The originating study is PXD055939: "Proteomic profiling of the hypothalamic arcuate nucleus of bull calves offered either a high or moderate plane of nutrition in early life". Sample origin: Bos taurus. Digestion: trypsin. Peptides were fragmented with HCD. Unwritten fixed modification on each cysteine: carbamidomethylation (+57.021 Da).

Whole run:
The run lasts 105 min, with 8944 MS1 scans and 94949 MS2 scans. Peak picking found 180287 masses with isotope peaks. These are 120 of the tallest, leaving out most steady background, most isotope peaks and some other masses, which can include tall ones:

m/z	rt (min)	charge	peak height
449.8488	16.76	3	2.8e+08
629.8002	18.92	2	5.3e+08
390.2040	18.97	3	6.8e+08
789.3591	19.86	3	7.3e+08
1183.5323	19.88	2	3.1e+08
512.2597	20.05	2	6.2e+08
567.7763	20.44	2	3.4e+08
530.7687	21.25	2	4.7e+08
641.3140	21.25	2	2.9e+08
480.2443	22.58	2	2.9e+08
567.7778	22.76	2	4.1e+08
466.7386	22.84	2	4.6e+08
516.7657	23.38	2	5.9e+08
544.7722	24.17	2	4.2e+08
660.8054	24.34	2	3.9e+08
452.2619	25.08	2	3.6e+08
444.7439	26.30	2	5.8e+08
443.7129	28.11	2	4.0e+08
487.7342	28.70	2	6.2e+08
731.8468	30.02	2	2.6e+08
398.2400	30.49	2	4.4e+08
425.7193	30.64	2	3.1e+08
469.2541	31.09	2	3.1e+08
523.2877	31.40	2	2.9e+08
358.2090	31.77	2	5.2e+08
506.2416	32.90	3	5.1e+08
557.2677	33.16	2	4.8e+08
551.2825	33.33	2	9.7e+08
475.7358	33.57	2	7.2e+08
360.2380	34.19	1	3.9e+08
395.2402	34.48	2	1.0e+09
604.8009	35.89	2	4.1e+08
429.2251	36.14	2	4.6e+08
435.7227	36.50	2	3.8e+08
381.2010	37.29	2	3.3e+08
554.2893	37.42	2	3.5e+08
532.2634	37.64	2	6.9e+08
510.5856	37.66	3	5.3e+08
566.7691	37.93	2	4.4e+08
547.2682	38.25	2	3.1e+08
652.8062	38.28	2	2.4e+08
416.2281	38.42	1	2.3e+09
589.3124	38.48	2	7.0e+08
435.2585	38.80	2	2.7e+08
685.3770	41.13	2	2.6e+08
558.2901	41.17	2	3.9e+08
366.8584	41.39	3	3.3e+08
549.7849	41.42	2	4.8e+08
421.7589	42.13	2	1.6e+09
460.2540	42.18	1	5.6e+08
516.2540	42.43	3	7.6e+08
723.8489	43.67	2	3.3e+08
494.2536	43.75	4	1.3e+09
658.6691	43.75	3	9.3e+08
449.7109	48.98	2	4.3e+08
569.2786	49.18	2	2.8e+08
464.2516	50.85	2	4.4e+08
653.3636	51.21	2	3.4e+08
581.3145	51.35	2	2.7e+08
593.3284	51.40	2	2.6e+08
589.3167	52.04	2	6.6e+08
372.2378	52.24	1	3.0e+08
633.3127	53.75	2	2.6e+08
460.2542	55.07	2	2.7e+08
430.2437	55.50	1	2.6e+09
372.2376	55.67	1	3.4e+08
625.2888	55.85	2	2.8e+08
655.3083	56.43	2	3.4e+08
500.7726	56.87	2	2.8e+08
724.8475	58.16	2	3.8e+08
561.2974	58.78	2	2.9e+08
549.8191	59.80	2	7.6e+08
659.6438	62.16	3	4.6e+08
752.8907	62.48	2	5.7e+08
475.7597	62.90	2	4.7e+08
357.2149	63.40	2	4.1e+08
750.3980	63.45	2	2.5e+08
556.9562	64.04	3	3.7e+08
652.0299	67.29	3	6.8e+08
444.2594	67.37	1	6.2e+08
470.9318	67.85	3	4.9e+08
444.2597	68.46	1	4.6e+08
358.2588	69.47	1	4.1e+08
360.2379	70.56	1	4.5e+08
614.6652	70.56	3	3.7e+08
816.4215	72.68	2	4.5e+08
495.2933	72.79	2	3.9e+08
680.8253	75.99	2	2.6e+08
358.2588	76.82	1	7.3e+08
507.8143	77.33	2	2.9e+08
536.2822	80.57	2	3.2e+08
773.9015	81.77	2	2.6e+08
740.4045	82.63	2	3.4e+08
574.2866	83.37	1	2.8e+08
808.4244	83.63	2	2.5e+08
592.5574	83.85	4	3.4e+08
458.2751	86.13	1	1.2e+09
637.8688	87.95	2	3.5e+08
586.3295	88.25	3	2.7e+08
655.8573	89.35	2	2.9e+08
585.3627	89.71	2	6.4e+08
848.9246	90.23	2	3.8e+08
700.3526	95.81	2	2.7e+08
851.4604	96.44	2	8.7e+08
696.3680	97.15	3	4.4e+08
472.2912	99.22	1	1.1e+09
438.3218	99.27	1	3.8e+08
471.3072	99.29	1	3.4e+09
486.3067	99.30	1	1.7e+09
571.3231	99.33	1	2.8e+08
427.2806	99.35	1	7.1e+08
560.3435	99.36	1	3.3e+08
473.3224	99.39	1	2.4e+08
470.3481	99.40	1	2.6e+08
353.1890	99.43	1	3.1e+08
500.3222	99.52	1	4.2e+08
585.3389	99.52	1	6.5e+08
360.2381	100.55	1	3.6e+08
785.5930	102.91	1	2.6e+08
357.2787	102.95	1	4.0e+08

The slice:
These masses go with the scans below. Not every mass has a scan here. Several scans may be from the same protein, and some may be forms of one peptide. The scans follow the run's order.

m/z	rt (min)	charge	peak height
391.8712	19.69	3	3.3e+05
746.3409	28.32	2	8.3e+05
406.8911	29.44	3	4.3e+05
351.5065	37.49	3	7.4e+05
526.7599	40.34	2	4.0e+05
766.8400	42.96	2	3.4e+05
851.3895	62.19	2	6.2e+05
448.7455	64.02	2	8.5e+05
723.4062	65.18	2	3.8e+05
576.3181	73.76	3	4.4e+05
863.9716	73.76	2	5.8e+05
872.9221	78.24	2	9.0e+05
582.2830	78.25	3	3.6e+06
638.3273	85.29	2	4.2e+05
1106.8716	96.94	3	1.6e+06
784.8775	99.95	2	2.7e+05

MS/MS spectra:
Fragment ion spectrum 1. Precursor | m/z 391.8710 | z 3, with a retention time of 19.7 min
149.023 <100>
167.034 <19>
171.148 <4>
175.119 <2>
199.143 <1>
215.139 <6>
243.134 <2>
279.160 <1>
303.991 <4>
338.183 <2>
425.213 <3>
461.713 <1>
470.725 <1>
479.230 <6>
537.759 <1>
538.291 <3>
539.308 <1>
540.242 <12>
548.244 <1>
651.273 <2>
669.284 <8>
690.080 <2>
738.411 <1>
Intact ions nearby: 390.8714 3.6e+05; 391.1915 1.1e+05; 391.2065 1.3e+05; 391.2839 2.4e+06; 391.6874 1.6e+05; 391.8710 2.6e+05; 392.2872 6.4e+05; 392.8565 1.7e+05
Assigned peaks: 175.119 [y(1) +R]; 338.183 [y(2) +Y]; 538.291 [y(4) +TV]; 199.143 [b(2) +VV]; 479.230 [y(8)-18^2]; 171.148 [a(2)]
Possible sequences:
- VVEGNHTVYR (90%)

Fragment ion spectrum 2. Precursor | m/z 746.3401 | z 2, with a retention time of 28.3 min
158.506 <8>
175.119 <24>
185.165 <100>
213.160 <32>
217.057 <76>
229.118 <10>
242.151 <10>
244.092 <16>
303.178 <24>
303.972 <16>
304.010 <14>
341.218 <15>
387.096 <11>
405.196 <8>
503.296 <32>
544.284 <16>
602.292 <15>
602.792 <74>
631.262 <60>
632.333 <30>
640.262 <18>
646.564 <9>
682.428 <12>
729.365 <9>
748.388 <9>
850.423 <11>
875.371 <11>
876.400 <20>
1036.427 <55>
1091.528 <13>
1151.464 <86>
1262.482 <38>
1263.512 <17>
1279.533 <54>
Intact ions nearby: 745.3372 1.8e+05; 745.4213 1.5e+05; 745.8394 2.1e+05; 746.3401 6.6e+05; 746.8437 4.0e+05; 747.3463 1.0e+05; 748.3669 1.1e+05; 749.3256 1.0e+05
Assigned peaks: 175.119 [y(1) +R]; 303.178 [y(2) +Q]; 503.296 [y(4) +SI]; 632.333 [y(5) +E]; 876.400 [y(7) +ED]; 1036.427 [y(8) +C]; 1151.464 [y(9) +D]; 1279.533 [y(10) +Q]; 640.262 [y(10)^2]; 213.160 [b(2) +VI]; 341.218 [b(3) +Q]; 729.365 [y(6)-18]; 1262.482 [y(10)-17]; 631.262 [y(10)-18^2]; 185.165 [a(2)]; 242.151 [int. IQ]; 244.092 [int. QD]
Possible sequences:
- VIQDCEDESIQR (99%)

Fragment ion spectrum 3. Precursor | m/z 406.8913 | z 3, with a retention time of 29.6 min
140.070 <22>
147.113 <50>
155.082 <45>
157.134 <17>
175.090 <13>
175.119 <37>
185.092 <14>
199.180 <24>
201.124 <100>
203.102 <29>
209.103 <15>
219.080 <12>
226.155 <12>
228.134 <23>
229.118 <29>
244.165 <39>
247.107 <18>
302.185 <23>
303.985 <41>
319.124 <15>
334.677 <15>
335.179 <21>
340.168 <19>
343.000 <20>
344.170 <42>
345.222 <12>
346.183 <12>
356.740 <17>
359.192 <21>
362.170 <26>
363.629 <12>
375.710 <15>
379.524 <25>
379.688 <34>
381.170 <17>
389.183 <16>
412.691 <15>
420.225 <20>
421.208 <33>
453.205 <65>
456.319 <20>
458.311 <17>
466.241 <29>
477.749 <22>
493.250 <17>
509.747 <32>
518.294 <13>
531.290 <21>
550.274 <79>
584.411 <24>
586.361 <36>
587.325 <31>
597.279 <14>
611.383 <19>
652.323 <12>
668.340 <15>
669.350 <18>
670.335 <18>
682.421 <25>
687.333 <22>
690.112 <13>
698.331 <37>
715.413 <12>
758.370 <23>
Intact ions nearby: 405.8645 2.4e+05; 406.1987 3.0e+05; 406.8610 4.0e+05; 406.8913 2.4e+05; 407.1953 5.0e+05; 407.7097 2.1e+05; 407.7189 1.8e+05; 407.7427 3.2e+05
Assigned peaks: no ion series assigned
Possible sequences: none found
Several fragments fit a peptide of similar m/z: EALM(+15.99)AHGFGNR (3+), giving 175.119 [y(1)]; 346.183 [y(3)]; 493.250 [y(4)]; 550.274 [y(5)]; 687.333 [y(6)]; 758.370 [y(7)]

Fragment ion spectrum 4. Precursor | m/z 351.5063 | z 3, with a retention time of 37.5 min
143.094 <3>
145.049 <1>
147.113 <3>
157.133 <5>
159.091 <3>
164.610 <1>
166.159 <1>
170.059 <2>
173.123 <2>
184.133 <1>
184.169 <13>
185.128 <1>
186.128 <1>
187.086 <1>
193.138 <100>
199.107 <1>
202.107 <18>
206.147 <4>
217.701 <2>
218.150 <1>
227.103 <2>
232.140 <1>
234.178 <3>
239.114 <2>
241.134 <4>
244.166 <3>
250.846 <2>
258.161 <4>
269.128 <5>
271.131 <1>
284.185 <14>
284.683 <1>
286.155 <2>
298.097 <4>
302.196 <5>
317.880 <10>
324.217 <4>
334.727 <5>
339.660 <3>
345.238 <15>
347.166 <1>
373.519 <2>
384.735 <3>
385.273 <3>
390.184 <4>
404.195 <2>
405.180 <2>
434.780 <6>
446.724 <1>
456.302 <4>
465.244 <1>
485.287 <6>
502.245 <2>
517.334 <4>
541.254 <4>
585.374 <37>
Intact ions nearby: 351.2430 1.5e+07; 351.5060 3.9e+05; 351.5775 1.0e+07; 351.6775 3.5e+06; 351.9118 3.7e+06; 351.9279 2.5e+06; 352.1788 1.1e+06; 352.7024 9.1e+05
Assigned peaks: no ion series assigned
Possible sequences: no confident match

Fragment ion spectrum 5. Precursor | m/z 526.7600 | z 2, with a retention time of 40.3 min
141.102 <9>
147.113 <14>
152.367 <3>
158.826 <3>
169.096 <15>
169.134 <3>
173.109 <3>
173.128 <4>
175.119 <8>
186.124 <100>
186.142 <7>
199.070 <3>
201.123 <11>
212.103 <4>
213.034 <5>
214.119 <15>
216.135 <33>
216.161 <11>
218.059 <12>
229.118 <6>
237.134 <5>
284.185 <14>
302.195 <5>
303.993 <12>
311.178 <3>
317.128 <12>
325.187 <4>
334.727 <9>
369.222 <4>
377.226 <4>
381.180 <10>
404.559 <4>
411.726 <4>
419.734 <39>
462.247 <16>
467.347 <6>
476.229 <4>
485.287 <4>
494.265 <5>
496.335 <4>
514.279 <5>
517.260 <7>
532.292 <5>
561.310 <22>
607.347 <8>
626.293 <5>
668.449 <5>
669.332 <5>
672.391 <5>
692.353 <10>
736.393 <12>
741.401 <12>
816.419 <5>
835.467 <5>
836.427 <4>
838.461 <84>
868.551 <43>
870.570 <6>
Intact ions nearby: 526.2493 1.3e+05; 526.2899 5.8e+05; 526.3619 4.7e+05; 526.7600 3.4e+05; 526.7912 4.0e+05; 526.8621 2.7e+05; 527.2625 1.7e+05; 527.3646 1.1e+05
Assigned peaks: 147.113 [y(1) +K]; 381.180 [y(3) +SM(+15.99)]; 494.265 [y(4) +I]; 607.347 [y(5) +I]; 736.393 [y(6) +E]; 835.467 [y(7) +V]; 218.059 [b(2) +CG]; 317.128 [b(3) +V]; 672.391 [y(6)-64]
Possible sequences:
- CGVEIISM(+15.99)K (90%)

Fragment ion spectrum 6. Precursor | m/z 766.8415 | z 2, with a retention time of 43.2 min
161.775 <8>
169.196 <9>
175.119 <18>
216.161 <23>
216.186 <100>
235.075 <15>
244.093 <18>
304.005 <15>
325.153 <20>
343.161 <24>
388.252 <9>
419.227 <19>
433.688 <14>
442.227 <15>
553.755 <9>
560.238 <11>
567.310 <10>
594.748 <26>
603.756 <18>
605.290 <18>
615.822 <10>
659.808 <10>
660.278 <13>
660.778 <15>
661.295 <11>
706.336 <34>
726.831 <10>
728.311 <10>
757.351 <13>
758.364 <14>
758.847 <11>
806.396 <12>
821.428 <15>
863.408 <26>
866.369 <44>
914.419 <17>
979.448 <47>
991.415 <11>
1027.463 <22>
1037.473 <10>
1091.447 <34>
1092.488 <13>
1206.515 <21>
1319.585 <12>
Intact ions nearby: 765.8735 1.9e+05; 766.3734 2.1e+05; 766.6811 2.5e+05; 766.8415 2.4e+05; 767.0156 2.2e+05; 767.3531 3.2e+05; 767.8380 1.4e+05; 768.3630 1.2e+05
Assigned peaks: 175.119 [y(1) +R]; 1091.447 [y(8)]; 244.093 [b(2) +EN]; 343.161 [b(3) +V]; 442.227 [b(4) +V]; 605.290 [b(5) +Y]; 325.153 [b(3)-18]
Possible sequences:
- ENVVYEADM(+15.99)QYR (99%)

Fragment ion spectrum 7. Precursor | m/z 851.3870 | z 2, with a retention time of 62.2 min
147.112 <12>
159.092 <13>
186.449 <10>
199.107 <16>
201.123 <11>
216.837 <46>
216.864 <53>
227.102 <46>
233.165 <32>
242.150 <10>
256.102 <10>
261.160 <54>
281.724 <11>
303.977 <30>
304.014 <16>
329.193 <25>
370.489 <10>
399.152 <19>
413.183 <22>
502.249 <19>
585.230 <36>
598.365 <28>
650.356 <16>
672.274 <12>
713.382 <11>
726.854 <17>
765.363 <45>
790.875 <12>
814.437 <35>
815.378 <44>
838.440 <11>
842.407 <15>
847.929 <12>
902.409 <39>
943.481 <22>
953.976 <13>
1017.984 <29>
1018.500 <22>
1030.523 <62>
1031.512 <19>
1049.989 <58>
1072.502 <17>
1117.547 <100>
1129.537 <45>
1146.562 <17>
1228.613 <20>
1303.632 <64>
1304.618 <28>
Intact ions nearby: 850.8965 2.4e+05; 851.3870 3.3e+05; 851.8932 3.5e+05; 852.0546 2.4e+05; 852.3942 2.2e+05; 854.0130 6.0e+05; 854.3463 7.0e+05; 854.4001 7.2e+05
Assigned peaks: 329.193 [y(3) +GPR]; 598.365 [y(6) +GLV]; 713.382 [y(7) +D]; 814.437 [y(8) +T]; 943.481 [y(9) +E]; 1030.523 [y(10) +S]; 1117.547 [y(11) +S]; 1303.632 [y(12) +W]; 765.363 [y(14)^2 +PE]; 399.152 [b(4)]; 585.230 [b(5) +W]; 413.183 [int. PEW]; 159.092 [imm W]
Possible sequences:
- GDPEWSSETDGLVGPR (99%)

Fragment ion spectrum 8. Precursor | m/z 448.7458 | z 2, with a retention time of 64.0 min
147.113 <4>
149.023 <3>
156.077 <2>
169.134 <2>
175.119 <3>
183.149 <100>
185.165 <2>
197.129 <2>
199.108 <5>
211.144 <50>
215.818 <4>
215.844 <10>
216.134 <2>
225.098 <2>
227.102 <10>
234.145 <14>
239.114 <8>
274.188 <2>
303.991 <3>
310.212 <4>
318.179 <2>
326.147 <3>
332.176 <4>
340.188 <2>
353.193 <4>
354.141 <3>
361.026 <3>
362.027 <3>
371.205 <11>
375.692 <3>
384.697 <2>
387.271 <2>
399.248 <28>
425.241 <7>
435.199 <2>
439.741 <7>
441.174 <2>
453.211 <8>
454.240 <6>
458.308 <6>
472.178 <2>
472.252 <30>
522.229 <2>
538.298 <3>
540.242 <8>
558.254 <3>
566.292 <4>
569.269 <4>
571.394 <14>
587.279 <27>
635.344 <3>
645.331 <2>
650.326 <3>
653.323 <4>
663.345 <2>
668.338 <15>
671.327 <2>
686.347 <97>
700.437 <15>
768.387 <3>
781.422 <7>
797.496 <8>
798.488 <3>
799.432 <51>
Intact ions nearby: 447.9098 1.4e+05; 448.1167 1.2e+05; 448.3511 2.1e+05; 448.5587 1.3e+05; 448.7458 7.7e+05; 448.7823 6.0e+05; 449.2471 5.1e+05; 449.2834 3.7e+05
Assigned peaks: 147.113 [y(1) +K]; 686.347 [y(6)]; 799.432 [y(7) +L]; 211.144 [b(2) +PL]; 340.188 [b(3) +E]; 653.323 [b(6) +AQN]; 668.338 [y(6)-18]; 781.422 [y(7)-18]; 183.149 [a(2)]; 439.741 [prec-18^2]
Possible sequences:
- PLEAQNPK (90%)

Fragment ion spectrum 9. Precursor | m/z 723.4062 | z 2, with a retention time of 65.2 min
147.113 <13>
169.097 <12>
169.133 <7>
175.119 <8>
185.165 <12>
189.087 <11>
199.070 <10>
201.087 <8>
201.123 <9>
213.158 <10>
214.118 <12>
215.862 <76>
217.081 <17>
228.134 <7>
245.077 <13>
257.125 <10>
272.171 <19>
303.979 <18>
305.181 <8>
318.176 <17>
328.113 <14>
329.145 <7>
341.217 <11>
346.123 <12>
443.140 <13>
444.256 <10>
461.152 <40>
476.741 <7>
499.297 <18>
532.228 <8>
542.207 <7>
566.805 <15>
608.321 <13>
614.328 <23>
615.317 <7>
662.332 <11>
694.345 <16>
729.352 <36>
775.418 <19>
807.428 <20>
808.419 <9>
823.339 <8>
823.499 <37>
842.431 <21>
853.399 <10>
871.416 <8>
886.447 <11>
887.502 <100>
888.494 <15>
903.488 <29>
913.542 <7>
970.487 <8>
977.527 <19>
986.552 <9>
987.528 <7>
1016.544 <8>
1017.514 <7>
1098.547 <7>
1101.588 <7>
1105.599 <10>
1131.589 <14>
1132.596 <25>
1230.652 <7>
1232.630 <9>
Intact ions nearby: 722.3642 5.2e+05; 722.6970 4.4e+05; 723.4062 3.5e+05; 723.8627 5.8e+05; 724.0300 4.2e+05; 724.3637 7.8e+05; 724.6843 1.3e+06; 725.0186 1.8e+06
Assigned peaks: 147.113 [y(1) +K]; 694.345 [y(6)]; 807.428 [y(7) +L]; 977.527 [y(9) +GL]; 1105.599 [y(10) +Q]; 213.158 [b(2) +LV]; 341.217 [b(3) +Q]; 903.488 [y(8)-17]; 608.321 [y(11)-18^2]; 185.165 [a(2)]
Possible sequences:
- LVQQGLLTADM(+15.99)LK (99%)
Likely interfering peptide: VNDTIQIDLETGK (2+), giving 214.118 [b(2)]; 305.181 [y(3)]; 329.145 [b(3)]; 662.332 [y(6)]; 775.418 [y(7)]; 1232.630 [y(11)]

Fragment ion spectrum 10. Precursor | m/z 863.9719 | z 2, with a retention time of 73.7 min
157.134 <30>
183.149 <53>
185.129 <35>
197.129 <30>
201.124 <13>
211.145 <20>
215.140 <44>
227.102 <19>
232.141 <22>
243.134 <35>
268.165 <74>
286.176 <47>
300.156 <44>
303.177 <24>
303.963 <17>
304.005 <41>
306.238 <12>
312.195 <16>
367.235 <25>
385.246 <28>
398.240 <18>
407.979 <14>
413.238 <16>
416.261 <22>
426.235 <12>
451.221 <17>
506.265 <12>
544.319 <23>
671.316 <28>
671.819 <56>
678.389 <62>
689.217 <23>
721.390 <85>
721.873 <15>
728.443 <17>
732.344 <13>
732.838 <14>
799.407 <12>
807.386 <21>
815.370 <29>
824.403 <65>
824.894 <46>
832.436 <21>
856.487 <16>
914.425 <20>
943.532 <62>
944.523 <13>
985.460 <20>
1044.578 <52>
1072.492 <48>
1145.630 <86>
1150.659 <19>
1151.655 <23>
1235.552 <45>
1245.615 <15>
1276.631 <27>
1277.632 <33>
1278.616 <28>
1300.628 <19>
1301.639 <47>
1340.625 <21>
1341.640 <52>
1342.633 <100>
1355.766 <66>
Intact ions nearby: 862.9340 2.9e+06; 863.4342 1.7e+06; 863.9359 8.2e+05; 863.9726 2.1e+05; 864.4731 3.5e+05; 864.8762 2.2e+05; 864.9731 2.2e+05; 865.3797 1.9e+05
Assigned peaks: 232.141 [y(2) +GR]; 303.177 [y(3) +A]; 416.261 [y(4) +I]; 544.319 [y(5) +Q]; 728.443 [y(7) +AL]; 943.532 [y(9) +SQ]; 1044.578 [y(10) +T]; 1145.630 [y(11) +T]; 1355.766 [y(13) +PI]; 678.389 [y(13)^2]; 243.134 [b(2) +EI]; 451.221 [b(4)-18]; 215.140 [a(2)]; 312.195 [int. PIT]; 413.238 [int. PITT]
Possible sequences:
- EIEPITTSQALQIAGR (99%)

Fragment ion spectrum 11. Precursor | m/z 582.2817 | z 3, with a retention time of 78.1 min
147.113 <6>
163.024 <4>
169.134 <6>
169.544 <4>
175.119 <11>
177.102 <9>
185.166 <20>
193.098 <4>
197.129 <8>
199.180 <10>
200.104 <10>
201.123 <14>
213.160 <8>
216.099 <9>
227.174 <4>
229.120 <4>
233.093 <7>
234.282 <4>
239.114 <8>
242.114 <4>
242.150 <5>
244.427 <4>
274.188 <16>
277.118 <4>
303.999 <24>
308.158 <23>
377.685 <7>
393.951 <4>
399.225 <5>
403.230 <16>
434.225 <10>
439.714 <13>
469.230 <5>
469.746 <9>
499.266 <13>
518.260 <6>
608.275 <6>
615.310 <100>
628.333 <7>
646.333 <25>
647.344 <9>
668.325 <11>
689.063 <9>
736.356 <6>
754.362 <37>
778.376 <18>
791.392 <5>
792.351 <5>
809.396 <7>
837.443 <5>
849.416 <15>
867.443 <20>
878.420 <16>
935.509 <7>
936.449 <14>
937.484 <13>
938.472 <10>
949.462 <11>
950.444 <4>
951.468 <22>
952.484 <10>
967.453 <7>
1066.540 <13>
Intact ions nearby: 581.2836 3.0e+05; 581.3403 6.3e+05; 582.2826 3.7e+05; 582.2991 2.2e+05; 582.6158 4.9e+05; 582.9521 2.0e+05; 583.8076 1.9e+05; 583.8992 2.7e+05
Assigned peaks: 175.119 [y(1) +R]; 274.188 [y(2) +V]; 403.230 [y(3) +E]; 518.260 [y(4) +D]; 615.310 [y(5) +P]; 308.158 [y(5)^2]; 778.376 [y(6) +Y]; 849.416 [y(7) +A]; 936.449 [y(8) +S]; 239.114 [b(2) +HT]; 499.266 [b(4) +LF]; 646.333 [b(5) +F]; 809.396 [b(6) +Y]; 967.453 [b(8) +SA]; 628.333 [b(5)-18]; 791.392 [b(6)-18]; 878.420 [b(7)-18]; 439.714 [b(7)-18^2]; 949.462 [b(8)-18]; 201.123 [int. EV-28]; 229.120 [int. EV]
Possible sequences:
- HTLFFYSAYPDEVR (99%)

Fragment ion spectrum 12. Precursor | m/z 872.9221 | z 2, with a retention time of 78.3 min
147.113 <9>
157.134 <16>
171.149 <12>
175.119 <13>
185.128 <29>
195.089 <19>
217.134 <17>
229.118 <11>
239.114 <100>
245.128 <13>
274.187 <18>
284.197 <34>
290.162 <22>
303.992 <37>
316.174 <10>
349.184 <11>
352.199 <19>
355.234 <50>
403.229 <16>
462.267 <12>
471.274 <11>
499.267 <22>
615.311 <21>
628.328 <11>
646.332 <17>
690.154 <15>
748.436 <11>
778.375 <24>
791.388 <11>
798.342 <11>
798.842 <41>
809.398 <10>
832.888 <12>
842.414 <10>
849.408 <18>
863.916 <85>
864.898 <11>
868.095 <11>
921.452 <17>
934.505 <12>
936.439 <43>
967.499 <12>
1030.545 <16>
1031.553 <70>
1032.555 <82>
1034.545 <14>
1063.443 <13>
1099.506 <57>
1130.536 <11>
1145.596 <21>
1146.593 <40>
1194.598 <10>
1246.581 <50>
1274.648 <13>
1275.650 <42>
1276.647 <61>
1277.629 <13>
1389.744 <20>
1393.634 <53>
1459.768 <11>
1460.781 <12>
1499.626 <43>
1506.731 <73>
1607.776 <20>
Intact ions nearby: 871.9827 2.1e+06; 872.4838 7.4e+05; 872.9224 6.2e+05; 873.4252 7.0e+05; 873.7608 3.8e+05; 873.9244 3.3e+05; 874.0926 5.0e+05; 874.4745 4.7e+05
Same neutral mass as scan 11, at another charge and at about the same time. Shared peaks include scan 11's b(6), y(1), y(2), y(3), y(5), y(6), y(7) and y(8).
Assigned peaks: 175.119 [y(1) +R]; 274.187 [y(2) +V]; 403.229 [y(3) +E]; 615.311 [y(5) +PD]; 778.375 [y(6) +Y]; 849.408 [y(7) +A]; 936.439 [y(8) +S]; 1099.506 [y(9) +Y]; 1246.581 [y(10) +F]; 1393.634 [y(11) +F]; 1506.731 [y(12) +L]; 1607.776 [y(13) +T]; 239.114 [b(2) +HT]; 352.199 [b(3) +L]; 499.267 [b(4) +F]; 646.332 [b(5) +F]; 809.398 [b(6) +Y]; 1130.536 [b(9) +SAY]; 628.328 [b(5)-18]; 791.388 [b(6)-18]; 471.274 [a(4)]; 863.916 [prec-18^2]; 229.118 [int. EV]
Possible sequences:
- HTLFFYSAYPDEVR (99%)

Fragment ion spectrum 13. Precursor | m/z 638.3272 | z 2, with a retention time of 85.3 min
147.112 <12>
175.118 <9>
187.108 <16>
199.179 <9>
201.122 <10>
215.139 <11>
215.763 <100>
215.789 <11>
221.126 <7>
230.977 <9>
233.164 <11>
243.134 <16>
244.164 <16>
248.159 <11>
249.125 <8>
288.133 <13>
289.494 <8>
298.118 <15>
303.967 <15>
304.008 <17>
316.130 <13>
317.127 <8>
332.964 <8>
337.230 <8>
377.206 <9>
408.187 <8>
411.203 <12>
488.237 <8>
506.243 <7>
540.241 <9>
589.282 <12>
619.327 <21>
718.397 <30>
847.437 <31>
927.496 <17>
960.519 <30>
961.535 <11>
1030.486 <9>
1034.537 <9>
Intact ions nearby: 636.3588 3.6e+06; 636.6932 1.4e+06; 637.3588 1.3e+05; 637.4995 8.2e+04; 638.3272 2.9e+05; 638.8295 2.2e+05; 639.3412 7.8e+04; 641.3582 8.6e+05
Assigned peaks: 147.112 [y(1) +K]; 248.159 [y(2) +T]; 377.206 [y(3) +E]; 506.243 [y(4) +E]; 619.327 [y(5) +L]; 718.397 [y(6) +V]; 847.437 [y(7) +E]; 960.519 [y(8) +L]; 316.130 [b(2) +EW]; 488.237 [y(4)-18]; 298.118 [b(2)-18]; 411.203 [b(3)-18]; 540.241 [b(4)-18]; 288.133 [a(2)]
Possible sequences:
- EWLEVLEETK (99%)

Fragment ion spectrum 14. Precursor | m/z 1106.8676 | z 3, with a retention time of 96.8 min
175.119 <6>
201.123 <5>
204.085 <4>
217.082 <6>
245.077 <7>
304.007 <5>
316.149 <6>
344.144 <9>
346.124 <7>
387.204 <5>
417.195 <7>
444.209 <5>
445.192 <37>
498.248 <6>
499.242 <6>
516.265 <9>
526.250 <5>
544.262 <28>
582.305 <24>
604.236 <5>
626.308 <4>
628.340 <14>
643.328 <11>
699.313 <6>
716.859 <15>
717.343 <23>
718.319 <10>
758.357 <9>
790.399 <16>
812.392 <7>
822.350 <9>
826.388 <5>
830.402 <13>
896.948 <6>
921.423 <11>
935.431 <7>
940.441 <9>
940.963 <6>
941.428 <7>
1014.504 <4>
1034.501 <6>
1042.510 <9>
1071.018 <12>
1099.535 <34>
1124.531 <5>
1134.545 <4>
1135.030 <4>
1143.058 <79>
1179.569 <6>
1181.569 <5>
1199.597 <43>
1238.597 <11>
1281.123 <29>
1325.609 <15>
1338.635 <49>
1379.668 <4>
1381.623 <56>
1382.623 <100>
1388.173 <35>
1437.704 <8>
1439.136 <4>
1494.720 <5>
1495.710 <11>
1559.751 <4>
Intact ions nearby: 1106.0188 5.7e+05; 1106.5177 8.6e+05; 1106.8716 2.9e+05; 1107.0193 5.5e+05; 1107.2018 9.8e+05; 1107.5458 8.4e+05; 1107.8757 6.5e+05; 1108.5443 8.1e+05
Assigned peaks: 175.119 [y(1) +R]; 498.248 [y(8)^2]; 1179.569 [y(10) +PS]; 716.859 [y(12)^2 +PR]; 790.399 [y(13)^2 +F]; 896.948 [y(15)^2 +NV]; 1042.510 [y(18)^2 +GFS]; 1071.018 [y(19)^2 +G]; 1099.535 [y(20)^2 +G]; 1143.058 [y(21)^2 +S]; 1199.597 [y(22)^2 +I]; 1281.123 [y(23)^2 +Y]; 1338.635 [y(24)^2 +D]; 1388.173 [y(25)^2 +V]; 1437.704 [y(26)^2 +V]; 1559.751 [y(28)^2 +DE]; 201.123 [b(2) +VT]; 316.149 [b(3) +D]; 445.192 [b(4) +E]; 544.262 [b(5) +V]; 643.328 [b(6) +V]; 758.357 [b(7) +D]; 921.423 [b(8) +Y]; 1034.501 [b(9) +I]; 1134.545 [y(21)-17^2]; 1379.668 [y(25)-17^2]; 526.250 [b(5)-18]; 417.195 [a(4)]; 516.265 [a(5)]; 217.082 [int. TD]; 245.077 [int. DE]; 344.144 [int. DEV]; 346.124 [int. TDE]
Possible sequences:
- VTDEVVDYISGGGFSNVFPRPSYQEEAVTR (99%)

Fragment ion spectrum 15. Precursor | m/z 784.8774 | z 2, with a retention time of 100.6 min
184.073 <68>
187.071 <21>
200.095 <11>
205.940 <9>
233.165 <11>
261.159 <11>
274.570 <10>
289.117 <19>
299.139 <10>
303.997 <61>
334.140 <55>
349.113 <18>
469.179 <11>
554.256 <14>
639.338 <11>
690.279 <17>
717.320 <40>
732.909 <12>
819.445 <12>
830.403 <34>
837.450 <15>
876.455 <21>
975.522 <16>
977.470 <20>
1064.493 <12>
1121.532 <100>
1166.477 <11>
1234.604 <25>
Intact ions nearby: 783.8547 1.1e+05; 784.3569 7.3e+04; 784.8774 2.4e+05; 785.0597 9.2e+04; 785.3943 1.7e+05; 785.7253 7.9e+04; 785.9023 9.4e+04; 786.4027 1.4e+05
Assigned peaks: no ion series assigned
Possible sequences: unidentified
Several fragments fit a peptide of similar m/z: DAFLGSFLYEYSR (2+), giving 187.071 [b(2)]; 334.140 [b(3)]; 554.256 [y(4)]; 717.320 [y(5)]; 830.403 [y(6)]; 977.470 [y(7)]; 1121.532 [y(9)]; 1234.604 [y(10)]

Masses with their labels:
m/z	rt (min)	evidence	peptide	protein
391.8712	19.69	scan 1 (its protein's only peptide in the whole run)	VVEGNHTVYR	CYTH1 (rests on one peptide)
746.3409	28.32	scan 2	VIQDCEDESIQR	ITGA1
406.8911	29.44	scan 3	unassigned	-
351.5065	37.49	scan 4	unassigned	-
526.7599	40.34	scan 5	CGVEIISM(+15.99)K	ACSL1
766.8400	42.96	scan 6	ENVVYEADM(+15.99)QYR	ITGA1
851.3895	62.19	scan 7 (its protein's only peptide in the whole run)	GDPEWSSETDGLVGPR	TMEM179B (rests on one peptide)
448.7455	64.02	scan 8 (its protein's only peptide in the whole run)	PLEAQNPK	KLF8 (rests on one peptide)
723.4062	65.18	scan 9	LVQQGLLTADM(+15.99)LK	SUPV3L1
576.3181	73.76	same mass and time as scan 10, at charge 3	EIEPITTSQALQIAGR	SUPV3L1
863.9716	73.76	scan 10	EIEPITTSQALQIAGR	SUPV3L1
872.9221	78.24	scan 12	HTLFFYSAYPDEVR	ARSA
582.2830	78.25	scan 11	HTLFFYSAYPDEVR	ARSA
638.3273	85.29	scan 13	EWLEVLEETK	EXOC8
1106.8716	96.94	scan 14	VTDEVVDYISGGGFSNVFPRPSYQEEAVTR	TPP1
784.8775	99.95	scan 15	unassigned	-

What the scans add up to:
- Scans 2 and 6: 2 peptides of Integrin alpha-1 (ITGA1, F1MMN6). These scans cover residues 293-304 and 711-722 of its 1179 residues.
- Scans 9 and 10: 2 peptides of ATP-dependent RNA helicase SUPV3L1, mitochondrial (SUPV3L1, A0AAF6DLT1). These scans cover residues 456-471 and 738-750 of its 787 residues.